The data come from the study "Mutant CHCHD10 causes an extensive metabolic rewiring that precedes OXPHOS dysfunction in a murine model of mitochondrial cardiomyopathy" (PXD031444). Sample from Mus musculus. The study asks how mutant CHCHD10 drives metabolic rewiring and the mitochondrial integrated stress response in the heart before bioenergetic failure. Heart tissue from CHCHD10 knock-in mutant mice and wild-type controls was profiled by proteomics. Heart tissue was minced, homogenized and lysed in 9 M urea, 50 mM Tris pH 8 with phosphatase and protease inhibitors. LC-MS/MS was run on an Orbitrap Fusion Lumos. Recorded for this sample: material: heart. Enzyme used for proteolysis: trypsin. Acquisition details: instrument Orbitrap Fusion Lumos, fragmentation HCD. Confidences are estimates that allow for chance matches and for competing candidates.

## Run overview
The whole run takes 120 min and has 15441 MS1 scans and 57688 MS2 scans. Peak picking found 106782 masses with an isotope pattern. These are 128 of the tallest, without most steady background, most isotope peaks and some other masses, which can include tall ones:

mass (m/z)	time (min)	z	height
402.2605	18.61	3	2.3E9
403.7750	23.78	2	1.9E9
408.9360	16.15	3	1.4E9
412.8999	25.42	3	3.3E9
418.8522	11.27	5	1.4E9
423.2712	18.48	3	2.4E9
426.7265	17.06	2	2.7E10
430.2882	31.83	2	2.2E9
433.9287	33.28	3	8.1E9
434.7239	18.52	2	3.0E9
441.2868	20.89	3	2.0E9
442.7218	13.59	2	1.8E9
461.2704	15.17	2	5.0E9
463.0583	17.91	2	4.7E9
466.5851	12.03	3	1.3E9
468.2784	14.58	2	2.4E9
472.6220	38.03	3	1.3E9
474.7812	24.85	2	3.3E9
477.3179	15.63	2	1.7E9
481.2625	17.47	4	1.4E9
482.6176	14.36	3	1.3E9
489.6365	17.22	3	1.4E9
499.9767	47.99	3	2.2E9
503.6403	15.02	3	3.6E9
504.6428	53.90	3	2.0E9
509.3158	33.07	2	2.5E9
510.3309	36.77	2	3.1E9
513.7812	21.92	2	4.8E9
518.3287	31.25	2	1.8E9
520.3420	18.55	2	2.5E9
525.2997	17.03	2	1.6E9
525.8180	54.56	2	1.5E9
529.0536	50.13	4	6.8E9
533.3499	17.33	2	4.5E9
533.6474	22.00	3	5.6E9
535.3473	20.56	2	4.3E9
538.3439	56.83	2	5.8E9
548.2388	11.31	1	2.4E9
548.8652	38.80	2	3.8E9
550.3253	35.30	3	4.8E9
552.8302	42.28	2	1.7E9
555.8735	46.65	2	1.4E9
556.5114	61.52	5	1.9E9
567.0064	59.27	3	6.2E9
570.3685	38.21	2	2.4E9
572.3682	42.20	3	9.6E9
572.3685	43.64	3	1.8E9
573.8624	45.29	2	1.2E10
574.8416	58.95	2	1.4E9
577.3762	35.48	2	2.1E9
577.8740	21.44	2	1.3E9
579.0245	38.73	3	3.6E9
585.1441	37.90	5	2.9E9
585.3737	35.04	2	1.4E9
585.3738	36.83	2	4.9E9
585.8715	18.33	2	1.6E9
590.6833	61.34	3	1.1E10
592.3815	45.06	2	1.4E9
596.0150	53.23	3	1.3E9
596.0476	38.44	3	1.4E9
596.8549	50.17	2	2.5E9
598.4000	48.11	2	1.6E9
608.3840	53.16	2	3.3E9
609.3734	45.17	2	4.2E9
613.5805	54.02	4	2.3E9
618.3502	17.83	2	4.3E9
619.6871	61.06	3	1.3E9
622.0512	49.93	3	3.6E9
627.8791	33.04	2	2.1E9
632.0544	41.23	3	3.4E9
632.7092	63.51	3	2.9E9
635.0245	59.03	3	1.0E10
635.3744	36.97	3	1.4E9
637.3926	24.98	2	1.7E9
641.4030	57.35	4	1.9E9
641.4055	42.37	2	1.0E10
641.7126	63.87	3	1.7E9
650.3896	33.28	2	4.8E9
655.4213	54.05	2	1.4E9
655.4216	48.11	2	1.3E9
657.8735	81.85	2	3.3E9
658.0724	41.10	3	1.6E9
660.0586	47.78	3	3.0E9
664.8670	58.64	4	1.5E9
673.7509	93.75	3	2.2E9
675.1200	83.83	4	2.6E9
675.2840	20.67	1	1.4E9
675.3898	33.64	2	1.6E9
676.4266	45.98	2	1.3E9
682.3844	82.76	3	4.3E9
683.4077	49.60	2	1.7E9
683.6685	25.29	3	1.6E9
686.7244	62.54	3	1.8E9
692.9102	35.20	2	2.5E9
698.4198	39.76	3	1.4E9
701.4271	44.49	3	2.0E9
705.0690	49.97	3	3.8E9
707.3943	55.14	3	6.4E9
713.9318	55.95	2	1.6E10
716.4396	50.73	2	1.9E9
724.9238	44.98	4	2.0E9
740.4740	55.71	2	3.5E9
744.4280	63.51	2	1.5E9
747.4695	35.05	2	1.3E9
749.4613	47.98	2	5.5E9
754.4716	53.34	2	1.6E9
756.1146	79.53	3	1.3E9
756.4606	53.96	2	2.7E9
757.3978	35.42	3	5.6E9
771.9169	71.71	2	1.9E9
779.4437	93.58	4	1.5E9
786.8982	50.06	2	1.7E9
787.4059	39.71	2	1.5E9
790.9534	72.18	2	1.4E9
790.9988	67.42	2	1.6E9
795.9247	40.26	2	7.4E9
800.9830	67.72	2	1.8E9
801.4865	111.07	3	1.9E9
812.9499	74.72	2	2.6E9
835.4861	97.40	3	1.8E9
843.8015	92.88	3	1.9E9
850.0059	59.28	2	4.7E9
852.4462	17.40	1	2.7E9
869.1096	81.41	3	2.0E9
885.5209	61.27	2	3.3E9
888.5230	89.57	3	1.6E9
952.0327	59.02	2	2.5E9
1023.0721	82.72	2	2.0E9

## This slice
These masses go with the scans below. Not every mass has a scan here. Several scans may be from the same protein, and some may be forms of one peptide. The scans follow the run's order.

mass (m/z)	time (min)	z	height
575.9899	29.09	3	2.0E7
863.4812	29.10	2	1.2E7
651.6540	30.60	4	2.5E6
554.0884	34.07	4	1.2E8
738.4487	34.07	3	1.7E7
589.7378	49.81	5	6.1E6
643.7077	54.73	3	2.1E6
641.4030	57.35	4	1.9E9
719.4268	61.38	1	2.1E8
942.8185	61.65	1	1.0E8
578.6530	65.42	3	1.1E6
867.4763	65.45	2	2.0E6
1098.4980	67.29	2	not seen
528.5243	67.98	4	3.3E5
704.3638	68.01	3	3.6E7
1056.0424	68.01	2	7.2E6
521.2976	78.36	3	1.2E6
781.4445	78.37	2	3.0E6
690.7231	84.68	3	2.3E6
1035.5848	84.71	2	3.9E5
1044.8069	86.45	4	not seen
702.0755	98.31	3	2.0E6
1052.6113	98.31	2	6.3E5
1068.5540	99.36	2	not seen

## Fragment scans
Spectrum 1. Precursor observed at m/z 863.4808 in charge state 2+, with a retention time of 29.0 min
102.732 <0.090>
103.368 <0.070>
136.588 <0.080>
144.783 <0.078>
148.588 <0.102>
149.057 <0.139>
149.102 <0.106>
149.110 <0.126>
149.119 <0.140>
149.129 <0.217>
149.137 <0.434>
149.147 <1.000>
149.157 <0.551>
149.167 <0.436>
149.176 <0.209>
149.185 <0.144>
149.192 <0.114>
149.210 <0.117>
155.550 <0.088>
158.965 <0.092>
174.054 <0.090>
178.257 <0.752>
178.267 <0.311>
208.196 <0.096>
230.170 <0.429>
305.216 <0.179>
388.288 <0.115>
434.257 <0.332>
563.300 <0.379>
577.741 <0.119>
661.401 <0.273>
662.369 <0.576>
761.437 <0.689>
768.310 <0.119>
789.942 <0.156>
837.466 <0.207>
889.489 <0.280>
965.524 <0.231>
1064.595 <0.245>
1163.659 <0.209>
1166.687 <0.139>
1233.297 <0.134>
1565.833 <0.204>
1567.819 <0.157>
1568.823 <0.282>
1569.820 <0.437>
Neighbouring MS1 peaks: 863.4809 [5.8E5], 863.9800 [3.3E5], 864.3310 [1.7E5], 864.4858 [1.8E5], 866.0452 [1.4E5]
Peaks accounted for: 837.466 -> y(4) | 965.524 -> y(5) | 1064.595 -> y(6) | 1163.659 -> y(7) | 434.257 -> b(1) | 563.300 -> b(2) | 662.369 -> b(3) | 761.437 -> b(4) | 889.489 -> b(5) | 661.401 -> b(6)++ | 305.216 -> cleaved tag
Call: [+304.2071]-EEVVQK[+304.2071]EQE [high, 99%]
From: Eukaryotic translation initiation factor 4H (Eif4h, Q9WUK2)

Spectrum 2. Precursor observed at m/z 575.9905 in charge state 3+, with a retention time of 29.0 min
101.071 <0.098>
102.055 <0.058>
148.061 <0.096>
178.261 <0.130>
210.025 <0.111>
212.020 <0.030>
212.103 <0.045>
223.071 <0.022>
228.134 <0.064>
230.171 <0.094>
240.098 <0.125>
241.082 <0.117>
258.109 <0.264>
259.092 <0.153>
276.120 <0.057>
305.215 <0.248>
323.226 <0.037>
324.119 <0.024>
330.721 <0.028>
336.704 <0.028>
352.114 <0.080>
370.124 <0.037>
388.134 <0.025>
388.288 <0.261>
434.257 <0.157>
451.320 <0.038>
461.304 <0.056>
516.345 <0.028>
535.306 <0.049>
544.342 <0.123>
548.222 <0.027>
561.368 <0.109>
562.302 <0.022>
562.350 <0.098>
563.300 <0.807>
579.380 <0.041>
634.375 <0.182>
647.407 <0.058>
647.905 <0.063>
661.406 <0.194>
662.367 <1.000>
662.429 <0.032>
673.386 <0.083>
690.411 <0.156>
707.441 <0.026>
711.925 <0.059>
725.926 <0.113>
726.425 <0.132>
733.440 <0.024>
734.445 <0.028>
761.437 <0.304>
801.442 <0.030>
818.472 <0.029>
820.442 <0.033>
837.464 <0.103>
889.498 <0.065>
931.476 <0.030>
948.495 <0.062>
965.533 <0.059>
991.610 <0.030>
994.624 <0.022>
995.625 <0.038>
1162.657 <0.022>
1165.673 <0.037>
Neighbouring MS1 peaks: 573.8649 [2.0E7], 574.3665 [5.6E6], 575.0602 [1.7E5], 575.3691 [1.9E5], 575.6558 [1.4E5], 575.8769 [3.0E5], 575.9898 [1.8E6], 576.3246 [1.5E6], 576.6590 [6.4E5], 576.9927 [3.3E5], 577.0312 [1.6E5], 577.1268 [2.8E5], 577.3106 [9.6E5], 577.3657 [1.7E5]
The same neutral mass as scan 1, at another charge and at about the same time. The peaks in common include that scan's b(1), b(2), b(3), b(4), b(5), b(6)++, y(4) and y(5).
Peaks accounted for: 148.061 -> y(1) | 276.120 -> y(2) | 837.464 -> y(4) | 965.533 -> y(5) | 434.257 -> b(1) | 563.300 -> b(2) | 662.367 -> b(3) | 761.437 -> b(4) | 889.498 -> b(5) | 661.406 -> b(6)++ | 725.926 -> b(7)++ | 258.109 -> y(2)-H2O | 259.092 -> y(2)-NH3 | 388.134 -> y(3)-NH3 | 820.442 -> y(4)-NH3 | 948.495 -> y(5)-NH3 | 535.306 -> a(2) | 634.375 -> a(3) | 733.440 -> a(4) | 228.134 -> int. VQ | 544.342 -> int. K[+304.2071]E-H2O | 561.368 -> int. QK[+304.2071] | 562.350 -> int. K[+304.2071]E | 690.411 -> int. QK[+304.2071]E | 818.472 -> int. QK[+304.2071]EQ | 101.071 -> imm(Q) | 102.055 -> imm(E) | 305.215 -> cleaved tag | 726.425 -> b(7)++ isotope
Call: [+304.2071]-EEVVQK[+304.2071]EQE [high, 99%]
From: Eukaryotic translation initiation factor 4H (Eif4h, Q9WUK2)

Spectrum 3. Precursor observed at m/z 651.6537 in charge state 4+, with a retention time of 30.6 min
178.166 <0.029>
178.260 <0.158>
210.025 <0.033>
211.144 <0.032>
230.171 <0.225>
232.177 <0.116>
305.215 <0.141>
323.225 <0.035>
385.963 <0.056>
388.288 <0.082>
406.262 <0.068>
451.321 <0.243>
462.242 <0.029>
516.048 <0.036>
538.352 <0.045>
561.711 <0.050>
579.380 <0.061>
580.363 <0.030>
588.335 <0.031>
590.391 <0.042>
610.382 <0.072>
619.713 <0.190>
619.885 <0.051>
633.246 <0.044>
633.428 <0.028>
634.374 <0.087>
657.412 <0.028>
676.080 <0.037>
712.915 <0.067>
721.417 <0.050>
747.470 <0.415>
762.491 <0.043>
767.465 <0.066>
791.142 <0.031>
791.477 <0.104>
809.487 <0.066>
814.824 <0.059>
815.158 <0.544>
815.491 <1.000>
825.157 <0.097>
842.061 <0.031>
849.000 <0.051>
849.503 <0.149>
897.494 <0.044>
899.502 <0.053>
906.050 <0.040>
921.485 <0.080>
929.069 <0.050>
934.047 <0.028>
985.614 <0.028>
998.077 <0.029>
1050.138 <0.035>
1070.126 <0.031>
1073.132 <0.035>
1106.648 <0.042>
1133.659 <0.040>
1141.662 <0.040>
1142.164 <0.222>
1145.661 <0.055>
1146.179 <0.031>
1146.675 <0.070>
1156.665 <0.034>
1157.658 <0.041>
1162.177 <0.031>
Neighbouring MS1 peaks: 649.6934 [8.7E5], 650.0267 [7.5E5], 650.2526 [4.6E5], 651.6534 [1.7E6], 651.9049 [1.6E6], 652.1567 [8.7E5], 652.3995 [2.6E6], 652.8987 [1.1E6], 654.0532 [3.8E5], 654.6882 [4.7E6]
Peaks accounted for: 451.321 -> y(1) | 579.380 -> y(2) | 747.470 -> y(4) | 590.391 -> y(5)++ | 842.061 -> y(7)++ | 561.711 -> y(7)+++ | 985.614 -> y(10)++ | 657.412 -> y(10)+++ | 1050.138 -> y(11)++ | 406.262 -> b(1) | 634.374 -> b(3) | 921.485 -> b(6) | 712.915 -> b(8)++ | 929.069 -> b(9)++ | 619.713 -> b(9)+++ | 305.215 -> cleaved tag
Call: [+304.2071]-TVESAEAK[+304.2071]K[+304.2071]PAQK[+304.2071] [high, 99%]
From: Titin (Ttn, A0A5K1VVQ9)

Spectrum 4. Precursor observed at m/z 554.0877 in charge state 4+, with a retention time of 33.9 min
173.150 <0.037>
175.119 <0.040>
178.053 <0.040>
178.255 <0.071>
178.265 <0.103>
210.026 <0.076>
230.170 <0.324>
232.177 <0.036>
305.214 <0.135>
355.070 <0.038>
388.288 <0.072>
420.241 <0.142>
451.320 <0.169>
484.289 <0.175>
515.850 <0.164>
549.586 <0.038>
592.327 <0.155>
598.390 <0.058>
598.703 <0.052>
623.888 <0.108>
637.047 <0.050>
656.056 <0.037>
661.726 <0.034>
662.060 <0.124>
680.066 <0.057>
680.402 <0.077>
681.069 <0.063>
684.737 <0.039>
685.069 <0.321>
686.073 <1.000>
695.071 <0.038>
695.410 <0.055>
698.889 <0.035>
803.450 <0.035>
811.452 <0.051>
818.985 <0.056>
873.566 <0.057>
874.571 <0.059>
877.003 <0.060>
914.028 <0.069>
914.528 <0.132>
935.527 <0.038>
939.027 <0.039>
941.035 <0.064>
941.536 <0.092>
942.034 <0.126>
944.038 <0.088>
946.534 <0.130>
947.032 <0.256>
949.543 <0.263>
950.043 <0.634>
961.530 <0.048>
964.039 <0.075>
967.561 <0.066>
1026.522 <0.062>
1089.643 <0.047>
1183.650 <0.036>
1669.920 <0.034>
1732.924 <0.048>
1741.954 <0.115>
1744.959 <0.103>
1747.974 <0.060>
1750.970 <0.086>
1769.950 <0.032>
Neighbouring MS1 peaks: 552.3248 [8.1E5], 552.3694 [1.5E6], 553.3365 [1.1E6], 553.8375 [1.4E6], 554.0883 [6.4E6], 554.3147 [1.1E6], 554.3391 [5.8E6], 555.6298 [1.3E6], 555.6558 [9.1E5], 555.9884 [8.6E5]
Peaks accounted for: 451.320 -> y(1) | 598.390 -> y(2) | 515.850 -> y(3)++ | 623.888 -> y(5)++ | 598.703 -> y(7)+++ | 420.241 -> b(1) | 967.561 -> b(3) | 484.289 -> b(3)++ | 1183.650 -> b(5) | 592.327 -> b(5)++ | 549.586 -> prec-H2O++++ | 695.410 -> int. DK[+304.2071]F | 305.214 -> cleaved tag
Call: [+304.2071]-DK[+304.2071]DTDK[+304.2071]FK[+304.2071] [high, 99%]
From: Eukaryotic translation initiation factor 4H (Eif4h, Q9WUK2)

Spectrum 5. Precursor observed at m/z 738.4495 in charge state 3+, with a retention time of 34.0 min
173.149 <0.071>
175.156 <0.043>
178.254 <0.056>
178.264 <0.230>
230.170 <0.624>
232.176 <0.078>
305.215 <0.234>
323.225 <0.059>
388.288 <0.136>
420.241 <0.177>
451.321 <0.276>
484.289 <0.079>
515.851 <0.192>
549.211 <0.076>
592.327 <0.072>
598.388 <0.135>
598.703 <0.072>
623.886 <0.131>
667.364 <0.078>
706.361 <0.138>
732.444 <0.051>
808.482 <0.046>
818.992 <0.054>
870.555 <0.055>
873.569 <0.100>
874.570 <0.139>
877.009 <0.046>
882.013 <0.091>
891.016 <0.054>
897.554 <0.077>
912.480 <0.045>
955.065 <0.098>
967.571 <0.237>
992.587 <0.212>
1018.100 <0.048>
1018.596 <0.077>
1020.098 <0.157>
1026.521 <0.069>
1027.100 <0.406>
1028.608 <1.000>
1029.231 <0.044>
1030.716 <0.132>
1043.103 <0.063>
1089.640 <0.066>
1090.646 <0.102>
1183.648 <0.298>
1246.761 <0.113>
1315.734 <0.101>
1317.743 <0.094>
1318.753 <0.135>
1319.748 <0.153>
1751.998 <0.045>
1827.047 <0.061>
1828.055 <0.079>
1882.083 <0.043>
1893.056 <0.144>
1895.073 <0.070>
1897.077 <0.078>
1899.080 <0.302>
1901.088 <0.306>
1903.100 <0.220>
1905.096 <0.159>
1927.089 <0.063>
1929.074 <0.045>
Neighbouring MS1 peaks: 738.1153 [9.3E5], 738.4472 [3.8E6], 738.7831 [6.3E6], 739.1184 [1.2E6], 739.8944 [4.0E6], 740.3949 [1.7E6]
Same neutral mass as scan 4, in a different charge state and at about the same time. Shared peaks include scan 4's b(3)++, b(5), b(5)++, y(1), y(2), y(3)++, y(5)++ and y(7)+++.
Peaks accounted for: 451.321 -> y(1) | 598.388 -> y(2) | 515.851 -> y(3)++ | 1246.761 -> y(5) | 623.886 -> y(5)++ | 897.554 -> y(7)++ | 598.703 -> y(7)+++ | 420.241 -> b(1) | 967.571 -> b(3) | 484.289 -> b(3)++ | 1183.648 -> b(5) | 592.327 -> b(5)++ | 808.482 -> b(6)++ | 882.013 -> b(7)++ | 732.444 -> prec-H2O+++ | 305.215 -> cleaved tag
Call: [+304.2071]-DK[+304.2071]DTDK[+304.2071]FK[+304.2071] [high, 99%]
From: Eukaryotic translation initiation factor 4H (Eif4h, Q9WUK2)

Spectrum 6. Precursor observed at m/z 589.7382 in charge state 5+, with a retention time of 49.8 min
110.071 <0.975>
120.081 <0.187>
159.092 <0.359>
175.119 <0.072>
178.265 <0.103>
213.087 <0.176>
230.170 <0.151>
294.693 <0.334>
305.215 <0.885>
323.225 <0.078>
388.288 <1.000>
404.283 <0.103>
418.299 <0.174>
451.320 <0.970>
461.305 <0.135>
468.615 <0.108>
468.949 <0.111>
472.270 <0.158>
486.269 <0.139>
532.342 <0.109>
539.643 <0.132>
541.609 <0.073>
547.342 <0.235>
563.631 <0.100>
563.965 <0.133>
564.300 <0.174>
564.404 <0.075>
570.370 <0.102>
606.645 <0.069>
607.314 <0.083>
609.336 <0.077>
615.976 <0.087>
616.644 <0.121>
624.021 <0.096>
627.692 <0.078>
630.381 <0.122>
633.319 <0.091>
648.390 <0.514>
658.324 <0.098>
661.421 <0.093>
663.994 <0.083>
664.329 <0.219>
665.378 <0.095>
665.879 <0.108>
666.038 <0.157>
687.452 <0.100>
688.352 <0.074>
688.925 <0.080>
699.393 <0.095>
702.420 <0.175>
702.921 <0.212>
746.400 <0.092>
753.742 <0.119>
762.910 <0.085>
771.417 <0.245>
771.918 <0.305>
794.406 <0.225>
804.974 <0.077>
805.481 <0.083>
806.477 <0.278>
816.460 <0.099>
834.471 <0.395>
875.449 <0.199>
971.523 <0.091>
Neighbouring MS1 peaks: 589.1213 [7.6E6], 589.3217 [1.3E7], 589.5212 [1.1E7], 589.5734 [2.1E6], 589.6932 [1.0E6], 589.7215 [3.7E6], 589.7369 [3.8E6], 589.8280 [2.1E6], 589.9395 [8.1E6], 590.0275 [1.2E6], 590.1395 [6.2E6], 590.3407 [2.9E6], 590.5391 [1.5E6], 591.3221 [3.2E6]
Peaks accounted for: 451.320 -> y(1) | 294.693 -> y(2)++ | 687.452 -> y(3) | 665.378 -> y(9)++ | 771.417 -> y(11)++ | 418.299 -> b(1) | 547.342 -> b(2) | 648.390 -> b(3) | 834.471 -> b(4) | 971.523 -> b(5) | 486.269 -> b(5)++ | 702.420 -> b(6)++ | 468.615 -> b(6)+++ | 570.370 -> y(2)-H2O | 762.910 -> y(11)-NH3++ | 630.381 -> b(3)-H2O | 816.460 -> b(4)-H2O | 806.477 -> a(4) | 213.087 -> int. PD | 110.071 -> imm(H) | 159.092 -> imm(W) | 305.215 -> cleaved tag | 468.949 -> b(6)+++ isotope | 665.879 -> y(9)++ isotope | 702.921 -> b(6)++ isotope | 771.918 -> y(11)++ isotope
Call: [+304.2071]-IETWHK[+304.2071]PDLGTQENVHK[+304.2071] [high, 99%]
From: Phosphatidylinositol transfer protein alpha isoform (Pitpna, P53810)

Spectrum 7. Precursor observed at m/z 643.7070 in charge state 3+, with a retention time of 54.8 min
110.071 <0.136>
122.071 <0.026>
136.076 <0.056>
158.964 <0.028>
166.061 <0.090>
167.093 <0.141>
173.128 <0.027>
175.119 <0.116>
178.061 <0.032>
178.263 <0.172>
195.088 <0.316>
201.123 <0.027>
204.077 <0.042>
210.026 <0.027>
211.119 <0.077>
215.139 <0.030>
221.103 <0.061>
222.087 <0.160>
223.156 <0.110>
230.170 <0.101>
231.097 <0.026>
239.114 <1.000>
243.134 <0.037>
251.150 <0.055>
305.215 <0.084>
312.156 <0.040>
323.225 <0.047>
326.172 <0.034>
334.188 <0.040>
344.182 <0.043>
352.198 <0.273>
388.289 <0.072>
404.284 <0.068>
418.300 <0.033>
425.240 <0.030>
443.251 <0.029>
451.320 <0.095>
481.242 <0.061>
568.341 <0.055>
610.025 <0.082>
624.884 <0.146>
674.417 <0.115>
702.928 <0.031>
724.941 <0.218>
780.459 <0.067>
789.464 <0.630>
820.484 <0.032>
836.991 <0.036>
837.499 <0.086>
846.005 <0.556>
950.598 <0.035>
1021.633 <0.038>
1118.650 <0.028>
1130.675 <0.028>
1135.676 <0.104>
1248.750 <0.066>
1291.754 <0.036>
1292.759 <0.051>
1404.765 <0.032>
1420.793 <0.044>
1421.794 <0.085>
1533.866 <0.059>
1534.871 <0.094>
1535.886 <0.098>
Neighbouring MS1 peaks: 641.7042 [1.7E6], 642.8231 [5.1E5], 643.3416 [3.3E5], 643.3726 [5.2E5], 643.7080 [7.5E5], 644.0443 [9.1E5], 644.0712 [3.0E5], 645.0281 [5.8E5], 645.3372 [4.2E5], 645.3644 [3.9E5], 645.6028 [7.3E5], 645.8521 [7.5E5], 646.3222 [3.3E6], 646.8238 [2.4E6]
Peaks accounted for: 175.119 -> y(1) | 950.598 -> y(5) | 1021.633 -> y(6) | 1135.676 -> y(7) | 568.341 -> y(7)++ | 1248.750 -> y(8) | 624.884 -> y(8)++ | 674.417 -> y(9)++ | 724.941 -> y(10)++ | 789.464 -> y(11)++ | 846.005 -> y(12)++ | 610.025 -> y(13)+++ | 239.114 -> b(2) | 352.198 -> b(3) | 481.242 -> b(4) | 820.484 -> y(4)-NH3 | 1118.650 -> y(7)-NH3 | 780.459 -> y(11)-H2O++ | 221.103 -> b(2)-H2O | 334.188 -> b(3)-H2O | 211.119 -> a(2) | 173.128 -> int. TV-CO | 201.123 -> int. TV | 215.139 -> int. IE-CO | 223.156 -> int. HI-CO | 231.097 -> int. ET | 243.134 -> int. IE | 251.150 -> int. HI | 326.172 -> int. IET-H2O | 344.182 -> int. IET | 443.251 -> int. IETV | 110.071 -> imm(H) | 305.215 -> cleaved tag
Call: THIETVINALK[+304.2071]TER [high, 99%]
From: AP-2 complex subunit alpha-2 (Ap2a2, P17427)

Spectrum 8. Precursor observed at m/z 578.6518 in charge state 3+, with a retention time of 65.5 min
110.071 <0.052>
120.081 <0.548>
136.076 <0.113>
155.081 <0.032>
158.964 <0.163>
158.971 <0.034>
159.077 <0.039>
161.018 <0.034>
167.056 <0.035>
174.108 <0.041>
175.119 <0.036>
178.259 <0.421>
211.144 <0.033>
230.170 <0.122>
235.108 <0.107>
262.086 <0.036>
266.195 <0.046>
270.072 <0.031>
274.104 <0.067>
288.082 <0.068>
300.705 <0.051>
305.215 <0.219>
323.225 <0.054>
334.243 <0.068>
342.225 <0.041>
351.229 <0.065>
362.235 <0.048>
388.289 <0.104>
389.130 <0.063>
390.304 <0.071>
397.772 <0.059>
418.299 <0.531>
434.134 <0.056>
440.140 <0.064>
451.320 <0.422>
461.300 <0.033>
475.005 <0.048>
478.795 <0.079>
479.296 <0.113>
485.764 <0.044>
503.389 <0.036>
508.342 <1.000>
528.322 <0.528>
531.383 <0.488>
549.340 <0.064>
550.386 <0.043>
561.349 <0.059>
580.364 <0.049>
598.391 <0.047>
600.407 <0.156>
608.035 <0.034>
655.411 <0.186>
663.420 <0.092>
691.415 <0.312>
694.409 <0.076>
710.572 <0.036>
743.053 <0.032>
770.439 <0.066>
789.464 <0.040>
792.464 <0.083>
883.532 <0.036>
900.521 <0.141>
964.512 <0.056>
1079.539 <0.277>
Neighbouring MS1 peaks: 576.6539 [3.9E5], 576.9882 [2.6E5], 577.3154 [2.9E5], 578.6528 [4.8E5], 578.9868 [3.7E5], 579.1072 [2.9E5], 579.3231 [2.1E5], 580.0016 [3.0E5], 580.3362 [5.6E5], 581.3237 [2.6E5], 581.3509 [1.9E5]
Peaks accounted for: 451.320 -> y(1) | 508.342 -> y(2) | 655.411 -> y(3) | 770.439 -> y(4) | 418.299 -> b(1) | 531.383 -> b(2) | 691.415 -> b(3) | 792.464 -> b(4) | 964.512 -> b(6) | 1079.539 -> b(7) | 390.304 -> a(1) | 503.389 -> a(2) | 663.420 -> a(3) | 159.077 -> int. TG | 262.086 -> int. C[+57.0215]T | 274.104 -> int. TGD | 288.082 -> int. GDD | 389.130 -> int. TGDD | 434.134 -> int. C[+57.0215]TGD | 120.081 -> imm(F) | 305.215 -> cleaved tag
Call: [+304.2071]-LLC[+57.0215]TGDDFGK[+304.2071] [high, 99%]
From: Echinoderm microtubule-associated protein-like 1 (Eml1, Q05BC3)

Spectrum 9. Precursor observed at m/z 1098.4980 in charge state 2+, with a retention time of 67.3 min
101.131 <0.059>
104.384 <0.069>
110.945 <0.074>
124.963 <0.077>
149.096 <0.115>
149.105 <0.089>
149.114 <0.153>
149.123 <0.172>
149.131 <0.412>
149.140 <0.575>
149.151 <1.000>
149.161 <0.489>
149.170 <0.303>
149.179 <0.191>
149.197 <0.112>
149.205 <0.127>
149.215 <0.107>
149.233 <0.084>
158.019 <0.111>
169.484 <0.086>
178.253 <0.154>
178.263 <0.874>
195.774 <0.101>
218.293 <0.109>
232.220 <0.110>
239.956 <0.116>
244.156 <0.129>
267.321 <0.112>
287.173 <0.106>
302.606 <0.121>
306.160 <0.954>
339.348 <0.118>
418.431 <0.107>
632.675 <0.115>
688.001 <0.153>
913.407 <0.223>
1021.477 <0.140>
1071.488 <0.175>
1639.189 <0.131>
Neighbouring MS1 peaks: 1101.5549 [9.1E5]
Peaks accounted for: no assignments
Call: unassigned

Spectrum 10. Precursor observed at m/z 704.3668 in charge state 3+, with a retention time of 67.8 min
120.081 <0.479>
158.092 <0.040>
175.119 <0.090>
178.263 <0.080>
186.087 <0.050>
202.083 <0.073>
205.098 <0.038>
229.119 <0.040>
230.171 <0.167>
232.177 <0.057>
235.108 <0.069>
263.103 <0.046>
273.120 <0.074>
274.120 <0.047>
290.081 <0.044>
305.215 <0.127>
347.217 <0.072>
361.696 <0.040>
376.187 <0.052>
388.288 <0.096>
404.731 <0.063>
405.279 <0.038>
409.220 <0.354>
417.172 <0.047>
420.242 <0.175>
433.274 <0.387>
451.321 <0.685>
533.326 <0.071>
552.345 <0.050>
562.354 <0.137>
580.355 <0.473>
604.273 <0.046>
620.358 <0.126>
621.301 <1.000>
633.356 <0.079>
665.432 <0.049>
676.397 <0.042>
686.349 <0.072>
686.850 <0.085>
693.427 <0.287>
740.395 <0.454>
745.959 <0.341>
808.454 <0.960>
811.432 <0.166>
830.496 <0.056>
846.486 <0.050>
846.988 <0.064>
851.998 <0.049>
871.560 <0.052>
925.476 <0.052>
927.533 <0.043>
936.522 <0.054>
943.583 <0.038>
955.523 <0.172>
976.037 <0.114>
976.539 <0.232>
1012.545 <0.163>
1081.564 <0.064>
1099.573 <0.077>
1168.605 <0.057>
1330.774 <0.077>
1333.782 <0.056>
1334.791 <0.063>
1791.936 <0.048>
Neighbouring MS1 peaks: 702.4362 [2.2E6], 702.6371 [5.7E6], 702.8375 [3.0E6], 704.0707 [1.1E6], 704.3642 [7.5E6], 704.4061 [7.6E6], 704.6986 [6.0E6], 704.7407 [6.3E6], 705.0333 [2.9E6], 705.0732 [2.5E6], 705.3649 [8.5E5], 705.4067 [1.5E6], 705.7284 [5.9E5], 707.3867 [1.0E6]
Peaks accounted for: 451.321 -> y(1) | 740.395 -> y(3) | 811.432 -> y(4) | 925.476 -> y(5) | 433.274 -> b(1) | 693.427 -> b(3) | 808.454 -> b(4) | 955.523 -> b(5) | 1012.545 -> b(6) | 1099.573 -> b(7) | 562.354 -> y(2)-H2O | 361.696 -> y(3)-H2O++ | 676.397 -> b(3)-NH3 | 1081.564 -> b(7)-H2O | 1168.605 -> b(8)-H2O | 405.279 -> a(1) | 552.345 -> a(2) | 665.432 -> a(3) | 927.533 -> a(5) | 158.092 -> int. NA-CO | 186.087 -> int. NA | 202.083 -> int. SN | 205.098 -> int. FG | 229.119 -> int. LD | 235.108 -> int. DF-CO | 263.103 -> int. DF | 273.120 -> int. SNA | 290.081 -> int. C[+57.0215]E | 376.187 -> int. FLD | 120.081 -> imm(F) | 305.215 -> cleaved tag
Call: [+304.2071]-QFLDFGSSNAC[+57.0215]EK[+304.2071] [high, 99%]
From: [Pyruvate dehydrogenase (acetyl-transferring)] kinase isozyme 2, mitochondrial (Pdk2, Q9JK42)

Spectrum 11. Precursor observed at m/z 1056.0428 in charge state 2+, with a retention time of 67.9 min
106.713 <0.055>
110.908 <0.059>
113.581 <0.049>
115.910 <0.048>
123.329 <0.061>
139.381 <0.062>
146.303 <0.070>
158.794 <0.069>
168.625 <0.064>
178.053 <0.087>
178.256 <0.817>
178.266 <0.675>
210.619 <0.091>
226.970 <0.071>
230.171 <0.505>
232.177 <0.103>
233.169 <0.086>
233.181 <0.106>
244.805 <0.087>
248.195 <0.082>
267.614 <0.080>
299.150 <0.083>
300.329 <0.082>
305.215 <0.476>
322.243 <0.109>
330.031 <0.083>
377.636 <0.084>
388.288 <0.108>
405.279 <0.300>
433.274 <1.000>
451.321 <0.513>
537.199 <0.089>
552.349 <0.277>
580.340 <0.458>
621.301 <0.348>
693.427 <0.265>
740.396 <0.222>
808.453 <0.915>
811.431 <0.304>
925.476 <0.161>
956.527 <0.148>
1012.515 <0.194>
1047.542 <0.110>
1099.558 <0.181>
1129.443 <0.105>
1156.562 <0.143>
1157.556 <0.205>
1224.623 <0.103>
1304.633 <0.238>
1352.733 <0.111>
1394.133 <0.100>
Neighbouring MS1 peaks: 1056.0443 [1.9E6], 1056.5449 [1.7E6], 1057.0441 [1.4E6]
The same neutral mass as scan 10, at another charge and at about the same time. Shared peaks include scan 10's b(1), b(3), b(4), y(1), y(3), y(4) and y(5).
Peaks accounted for: 451.321 -> y(1) | 740.396 -> y(3) | 811.431 -> y(4) | 925.476 -> y(5) | 1012.515 -> y(6) | 1156.562 -> y(8) | 433.274 -> b(1) | 580.340 -> b(2) | 693.427 -> b(3) | 808.453 -> b(4) | 405.279 -> a(1) | 552.349 -> a(2) | 305.215 -> cleaved tag | 1157.556 -> y(8) isotope
Call: [+304.2071]-QFLDFGSSNAC[+57.0215]EK[+304.2071] [high, 99%]
From: [Pyruvate dehydrogenase (acetyl-transferring)] kinase isozyme 2, mitochondrial (Pdk2, Q9JK42)

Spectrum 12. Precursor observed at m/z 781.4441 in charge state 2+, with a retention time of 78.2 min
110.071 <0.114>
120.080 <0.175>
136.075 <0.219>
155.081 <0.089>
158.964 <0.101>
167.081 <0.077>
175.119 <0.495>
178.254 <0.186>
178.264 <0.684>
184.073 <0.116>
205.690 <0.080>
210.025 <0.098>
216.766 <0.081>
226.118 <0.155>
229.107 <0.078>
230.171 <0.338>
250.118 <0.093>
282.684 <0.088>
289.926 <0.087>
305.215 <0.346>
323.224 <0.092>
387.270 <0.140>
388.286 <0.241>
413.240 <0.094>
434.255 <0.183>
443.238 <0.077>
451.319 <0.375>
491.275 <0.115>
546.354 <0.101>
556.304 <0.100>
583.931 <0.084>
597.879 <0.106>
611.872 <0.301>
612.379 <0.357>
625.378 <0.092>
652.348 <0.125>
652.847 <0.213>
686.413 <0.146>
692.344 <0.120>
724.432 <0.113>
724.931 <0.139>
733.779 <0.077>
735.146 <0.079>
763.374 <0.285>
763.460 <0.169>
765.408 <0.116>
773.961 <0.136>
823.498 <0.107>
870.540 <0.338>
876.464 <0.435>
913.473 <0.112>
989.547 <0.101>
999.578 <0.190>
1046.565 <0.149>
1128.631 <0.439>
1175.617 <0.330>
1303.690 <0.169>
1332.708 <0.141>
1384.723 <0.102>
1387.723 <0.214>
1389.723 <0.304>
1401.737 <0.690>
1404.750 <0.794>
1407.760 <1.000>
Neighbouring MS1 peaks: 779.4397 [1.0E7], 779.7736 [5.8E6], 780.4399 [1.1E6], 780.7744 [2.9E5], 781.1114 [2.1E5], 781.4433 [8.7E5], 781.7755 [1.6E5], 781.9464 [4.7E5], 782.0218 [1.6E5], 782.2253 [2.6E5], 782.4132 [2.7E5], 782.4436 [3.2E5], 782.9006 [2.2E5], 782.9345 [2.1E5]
Peaks accounted for: 175.119 -> y(1) | 387.270 -> y(3) | 686.413 -> y(6) | 870.540 -> y(8) | 999.578 -> y(9) | 1128.631 -> y(10) | 434.255 -> b(1) | 692.344 -> b(3) | 763.374 -> b(4) | 876.464 -> b(5) | 989.547 -> b(6) | 1046.565 -> b(7) | 1175.617 -> b(8) | 556.304 -> y(5)-NH3 | 413.240 -> int. LLGE | 305.215 -> cleaved tag
Call: [+304.2071]-EEEALLGEIVR [high, 99%]
From: Ras-interacting protein 1 (Rasip1, Q3U0S6)

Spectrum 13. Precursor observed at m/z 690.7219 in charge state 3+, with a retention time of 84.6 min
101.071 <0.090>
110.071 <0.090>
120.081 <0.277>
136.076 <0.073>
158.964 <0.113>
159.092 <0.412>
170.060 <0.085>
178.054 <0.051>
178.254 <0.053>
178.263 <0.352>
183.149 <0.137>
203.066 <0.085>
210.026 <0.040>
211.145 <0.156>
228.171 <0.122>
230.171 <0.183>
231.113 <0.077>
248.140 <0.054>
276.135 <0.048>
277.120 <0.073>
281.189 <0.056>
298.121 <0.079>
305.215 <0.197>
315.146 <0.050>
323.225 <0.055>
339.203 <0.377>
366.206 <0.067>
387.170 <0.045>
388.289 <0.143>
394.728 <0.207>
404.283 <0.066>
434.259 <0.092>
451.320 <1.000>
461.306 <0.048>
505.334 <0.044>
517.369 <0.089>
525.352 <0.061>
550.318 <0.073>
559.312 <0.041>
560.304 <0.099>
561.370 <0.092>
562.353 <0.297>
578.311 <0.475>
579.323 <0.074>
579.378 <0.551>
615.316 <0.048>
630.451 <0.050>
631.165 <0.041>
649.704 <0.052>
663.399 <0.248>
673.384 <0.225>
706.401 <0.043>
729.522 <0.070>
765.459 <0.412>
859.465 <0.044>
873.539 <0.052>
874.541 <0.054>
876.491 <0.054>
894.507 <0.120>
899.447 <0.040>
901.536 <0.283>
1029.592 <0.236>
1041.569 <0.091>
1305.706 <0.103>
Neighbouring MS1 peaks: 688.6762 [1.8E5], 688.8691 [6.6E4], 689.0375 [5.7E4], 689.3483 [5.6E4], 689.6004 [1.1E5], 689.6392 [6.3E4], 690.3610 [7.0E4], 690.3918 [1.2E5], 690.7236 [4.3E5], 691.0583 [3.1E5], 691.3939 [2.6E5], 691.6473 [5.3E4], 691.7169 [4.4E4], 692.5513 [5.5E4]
Peaks accounted for: 451.320 -> y(1) | 579.378 -> y(2) | 765.459 -> y(3) | 894.507 -> y(4) | 1041.569 -> y(5) | 434.259 -> b(1) | 578.311 -> b(3) | 901.536 -> b(6) | 1029.592 -> b(7) | 1305.706 -> b(9) | 561.370 -> y(2)-H2O | 562.353 -> y(2)-NH3 | 876.491 -> y(4)-H2O | 560.304 -> b(3)-H2O | 673.384 -> b(4)-H2O | 550.318 -> a(3) | 873.539 -> a(6) | 183.149 -> int. LP-CO | 211.145 -> int. LP | 248.140 -> int. QF-CO | 276.135 -> int. QF | 277.120 -> int. FE | 315.146 -> int. WQ | 339.203 -> int. PLQ | 615.316 -> int. PLQFE | 101.071 -> imm(Q) | 120.081 -> imm(F) | 159.092 -> imm(W) | 305.215 -> cleaved tag | 874.541 -> a(6) isotope
Call: [+304.2071]-EGSLPLQFEWQK[+304.2071] [high, 99%]
From: Coxsackievirus and adenovirus receptor homolog (Cxadr, P97792)

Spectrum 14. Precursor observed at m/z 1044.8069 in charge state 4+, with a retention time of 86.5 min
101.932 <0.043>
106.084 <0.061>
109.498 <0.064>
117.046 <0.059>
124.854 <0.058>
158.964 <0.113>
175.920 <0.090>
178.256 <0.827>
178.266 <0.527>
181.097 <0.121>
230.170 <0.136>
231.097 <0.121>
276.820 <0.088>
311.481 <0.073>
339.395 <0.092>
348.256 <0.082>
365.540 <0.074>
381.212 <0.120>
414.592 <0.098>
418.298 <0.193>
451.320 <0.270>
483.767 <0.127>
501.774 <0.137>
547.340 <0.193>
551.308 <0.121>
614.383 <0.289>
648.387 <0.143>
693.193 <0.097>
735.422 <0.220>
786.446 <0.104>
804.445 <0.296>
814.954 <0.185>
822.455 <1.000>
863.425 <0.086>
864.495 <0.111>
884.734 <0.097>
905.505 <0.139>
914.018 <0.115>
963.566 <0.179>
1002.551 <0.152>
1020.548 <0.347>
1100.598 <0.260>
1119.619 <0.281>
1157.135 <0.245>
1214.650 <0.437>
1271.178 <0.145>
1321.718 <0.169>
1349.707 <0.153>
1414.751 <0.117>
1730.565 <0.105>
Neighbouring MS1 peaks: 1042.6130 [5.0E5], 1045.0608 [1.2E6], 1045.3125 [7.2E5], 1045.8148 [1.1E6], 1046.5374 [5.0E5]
Peaks accounted for: no assignments
Call: no confident match

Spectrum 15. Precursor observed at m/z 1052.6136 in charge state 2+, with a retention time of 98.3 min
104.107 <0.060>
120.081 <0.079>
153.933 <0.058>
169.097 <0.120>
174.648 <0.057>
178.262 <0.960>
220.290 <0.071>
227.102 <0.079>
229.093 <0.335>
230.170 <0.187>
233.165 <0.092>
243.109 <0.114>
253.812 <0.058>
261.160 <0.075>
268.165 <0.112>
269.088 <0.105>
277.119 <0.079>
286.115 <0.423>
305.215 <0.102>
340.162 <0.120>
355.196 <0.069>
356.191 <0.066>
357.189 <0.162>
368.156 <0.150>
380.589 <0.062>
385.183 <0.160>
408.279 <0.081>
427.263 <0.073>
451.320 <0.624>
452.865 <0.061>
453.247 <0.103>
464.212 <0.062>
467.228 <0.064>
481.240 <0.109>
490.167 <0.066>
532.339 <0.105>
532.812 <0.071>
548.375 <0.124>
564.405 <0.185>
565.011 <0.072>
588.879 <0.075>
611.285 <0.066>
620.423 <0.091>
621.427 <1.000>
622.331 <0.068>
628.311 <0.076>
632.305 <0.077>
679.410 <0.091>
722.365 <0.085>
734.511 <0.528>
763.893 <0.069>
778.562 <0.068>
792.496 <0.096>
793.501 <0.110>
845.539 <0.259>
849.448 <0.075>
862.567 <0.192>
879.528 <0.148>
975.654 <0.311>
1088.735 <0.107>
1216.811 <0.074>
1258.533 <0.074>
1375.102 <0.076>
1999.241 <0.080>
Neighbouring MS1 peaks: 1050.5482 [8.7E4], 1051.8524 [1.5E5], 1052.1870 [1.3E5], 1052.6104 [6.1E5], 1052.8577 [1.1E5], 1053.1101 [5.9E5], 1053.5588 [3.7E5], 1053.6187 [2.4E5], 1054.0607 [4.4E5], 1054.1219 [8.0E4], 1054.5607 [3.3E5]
Peaks accounted for: 451.320 -> y(1) | 564.405 -> y(2) | 621.427 -> y(3) | 734.511 -> y(4) | 862.567 -> y(5) | 975.654 -> y(6) | 1088.735 -> y(7) | 229.093 -> b(2) | 286.115 -> b(3) | 385.183 -> b(4) | 845.539 -> y(5)-NH3 | 269.088 -> b(3)-NH3 | 368.156 -> b(4)-NH3 | 481.240 -> b(5)-NH3 | 628.311 -> b(6)-NH3 | 357.189 -> a(4) | 233.165 -> int. LF-CO | 243.109 -> int. NQ | 261.160 -> int. LF | 277.119 -> int. FE | 356.191 -> int. NQL | 120.081 -> imm(F) | 305.215 -> cleaved tag
Call: NNGVLFENQLLQIGLK[+304.2071] [high, 99%]
From: AP-2 complex subunit alpha-2 (Ap2a2, P17427)

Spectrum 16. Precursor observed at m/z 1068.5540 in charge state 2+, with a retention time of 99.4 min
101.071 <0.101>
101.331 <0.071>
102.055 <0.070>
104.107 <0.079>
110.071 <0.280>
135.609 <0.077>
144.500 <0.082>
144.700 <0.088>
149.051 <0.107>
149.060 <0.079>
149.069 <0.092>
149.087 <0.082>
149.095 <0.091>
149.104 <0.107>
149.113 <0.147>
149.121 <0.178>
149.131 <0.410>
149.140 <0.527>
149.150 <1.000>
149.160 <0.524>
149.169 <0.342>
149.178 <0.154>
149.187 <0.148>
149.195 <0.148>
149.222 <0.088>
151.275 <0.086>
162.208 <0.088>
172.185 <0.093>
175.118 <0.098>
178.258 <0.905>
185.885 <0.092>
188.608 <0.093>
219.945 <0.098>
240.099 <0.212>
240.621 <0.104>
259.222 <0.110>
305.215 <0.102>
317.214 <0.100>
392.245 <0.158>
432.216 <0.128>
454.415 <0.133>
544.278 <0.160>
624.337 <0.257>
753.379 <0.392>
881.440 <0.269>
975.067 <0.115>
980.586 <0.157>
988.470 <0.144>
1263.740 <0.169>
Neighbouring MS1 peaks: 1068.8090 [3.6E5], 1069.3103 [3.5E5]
Peaks accounted for: no assignments
Call: no peptide assigned

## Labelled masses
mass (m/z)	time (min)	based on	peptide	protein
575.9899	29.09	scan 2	[+304.2071]-EEVVQK[+304.2071]EQE	Eif4h
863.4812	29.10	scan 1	[+304.2071]-EEVVQK[+304.2071]EQE	Eif4h
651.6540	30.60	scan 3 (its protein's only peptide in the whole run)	[+304.2071]-TVESAEAK[+304.2071]K[+304.2071]PAQK[+304.2071]	Ttn (rests on one peptide)
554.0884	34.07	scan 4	[+304.2071]-DK[+304.2071]DTDK[+304.2071]FK[+304.2071]	Eif4h
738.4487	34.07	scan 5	[+304.2071]-DK[+304.2071]DTDK[+304.2071]FK[+304.2071]	Eif4h
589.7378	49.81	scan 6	[+304.2071]-IETWHK[+304.2071]PDLGTQENVHK[+304.2071]	Pitpna
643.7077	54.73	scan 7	THIETVINALK[+304.2071]TER	Ap2a2
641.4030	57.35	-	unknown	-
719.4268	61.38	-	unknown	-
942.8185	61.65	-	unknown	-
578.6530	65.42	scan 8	[+304.2071]-LLC[+57.0215]TGDDFGK[+304.2071]	Eml1
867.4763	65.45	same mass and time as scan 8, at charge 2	[+304.2071]-LLC[+57.0215]TGDDFGK[+304.2071]	Eml1
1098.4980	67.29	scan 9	unknown	-
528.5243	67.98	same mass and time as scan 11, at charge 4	[+304.2071]-QFLDFGSSNAC[+57.0215]EK[+304.2071]	Pdk2
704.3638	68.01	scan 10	[+304.2071]-QFLDFGSSNAC[+57.0215]EK[+304.2071]	Pdk2
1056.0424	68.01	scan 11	[+304.2071]-QFLDFGSSNAC[+57.0215]EK[+304.2071]	Pdk2
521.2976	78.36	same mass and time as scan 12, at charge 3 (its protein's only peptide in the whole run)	[+304.2071]-EEEALLGEIVR	Rasip1 (rests on one peptide)
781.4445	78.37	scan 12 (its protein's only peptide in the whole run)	[+304.2071]-EEEALLGEIVR	Rasip1 (rests on one peptide)
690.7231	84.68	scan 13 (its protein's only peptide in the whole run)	[+304.2071]-EGSLPLQFEWQK[+304.2071]	Cxadr (rests on one peptide)
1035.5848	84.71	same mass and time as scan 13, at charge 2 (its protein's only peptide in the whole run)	[+304.2071]-EGSLPLQFEWQK[+304.2071]	Cxadr (rests on one peptide)
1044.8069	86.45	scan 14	unknown	-
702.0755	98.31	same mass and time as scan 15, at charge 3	NNGVLFENQLLQIGLK[+304.2071]	Ap2a2
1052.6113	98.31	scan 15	NNGVLFENQLLQIGLK[+304.2071]	Ap2a2
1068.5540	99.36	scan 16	unknown	-

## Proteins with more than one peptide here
- Scans 1, 2, 4 and 5: 2 peptides of Eukaryotic translation initiation factor 4H (Eif4h, Q9WUK2). These scans cover residues 75-82 and 240-248 of its 248 residues.
- Scans 7 and 15: 2 peptides of AP-2 complex subunit alpha-2 (Ap2a2, P17427). These scans cover residues 367-380 and 712-727 of its 938 residues.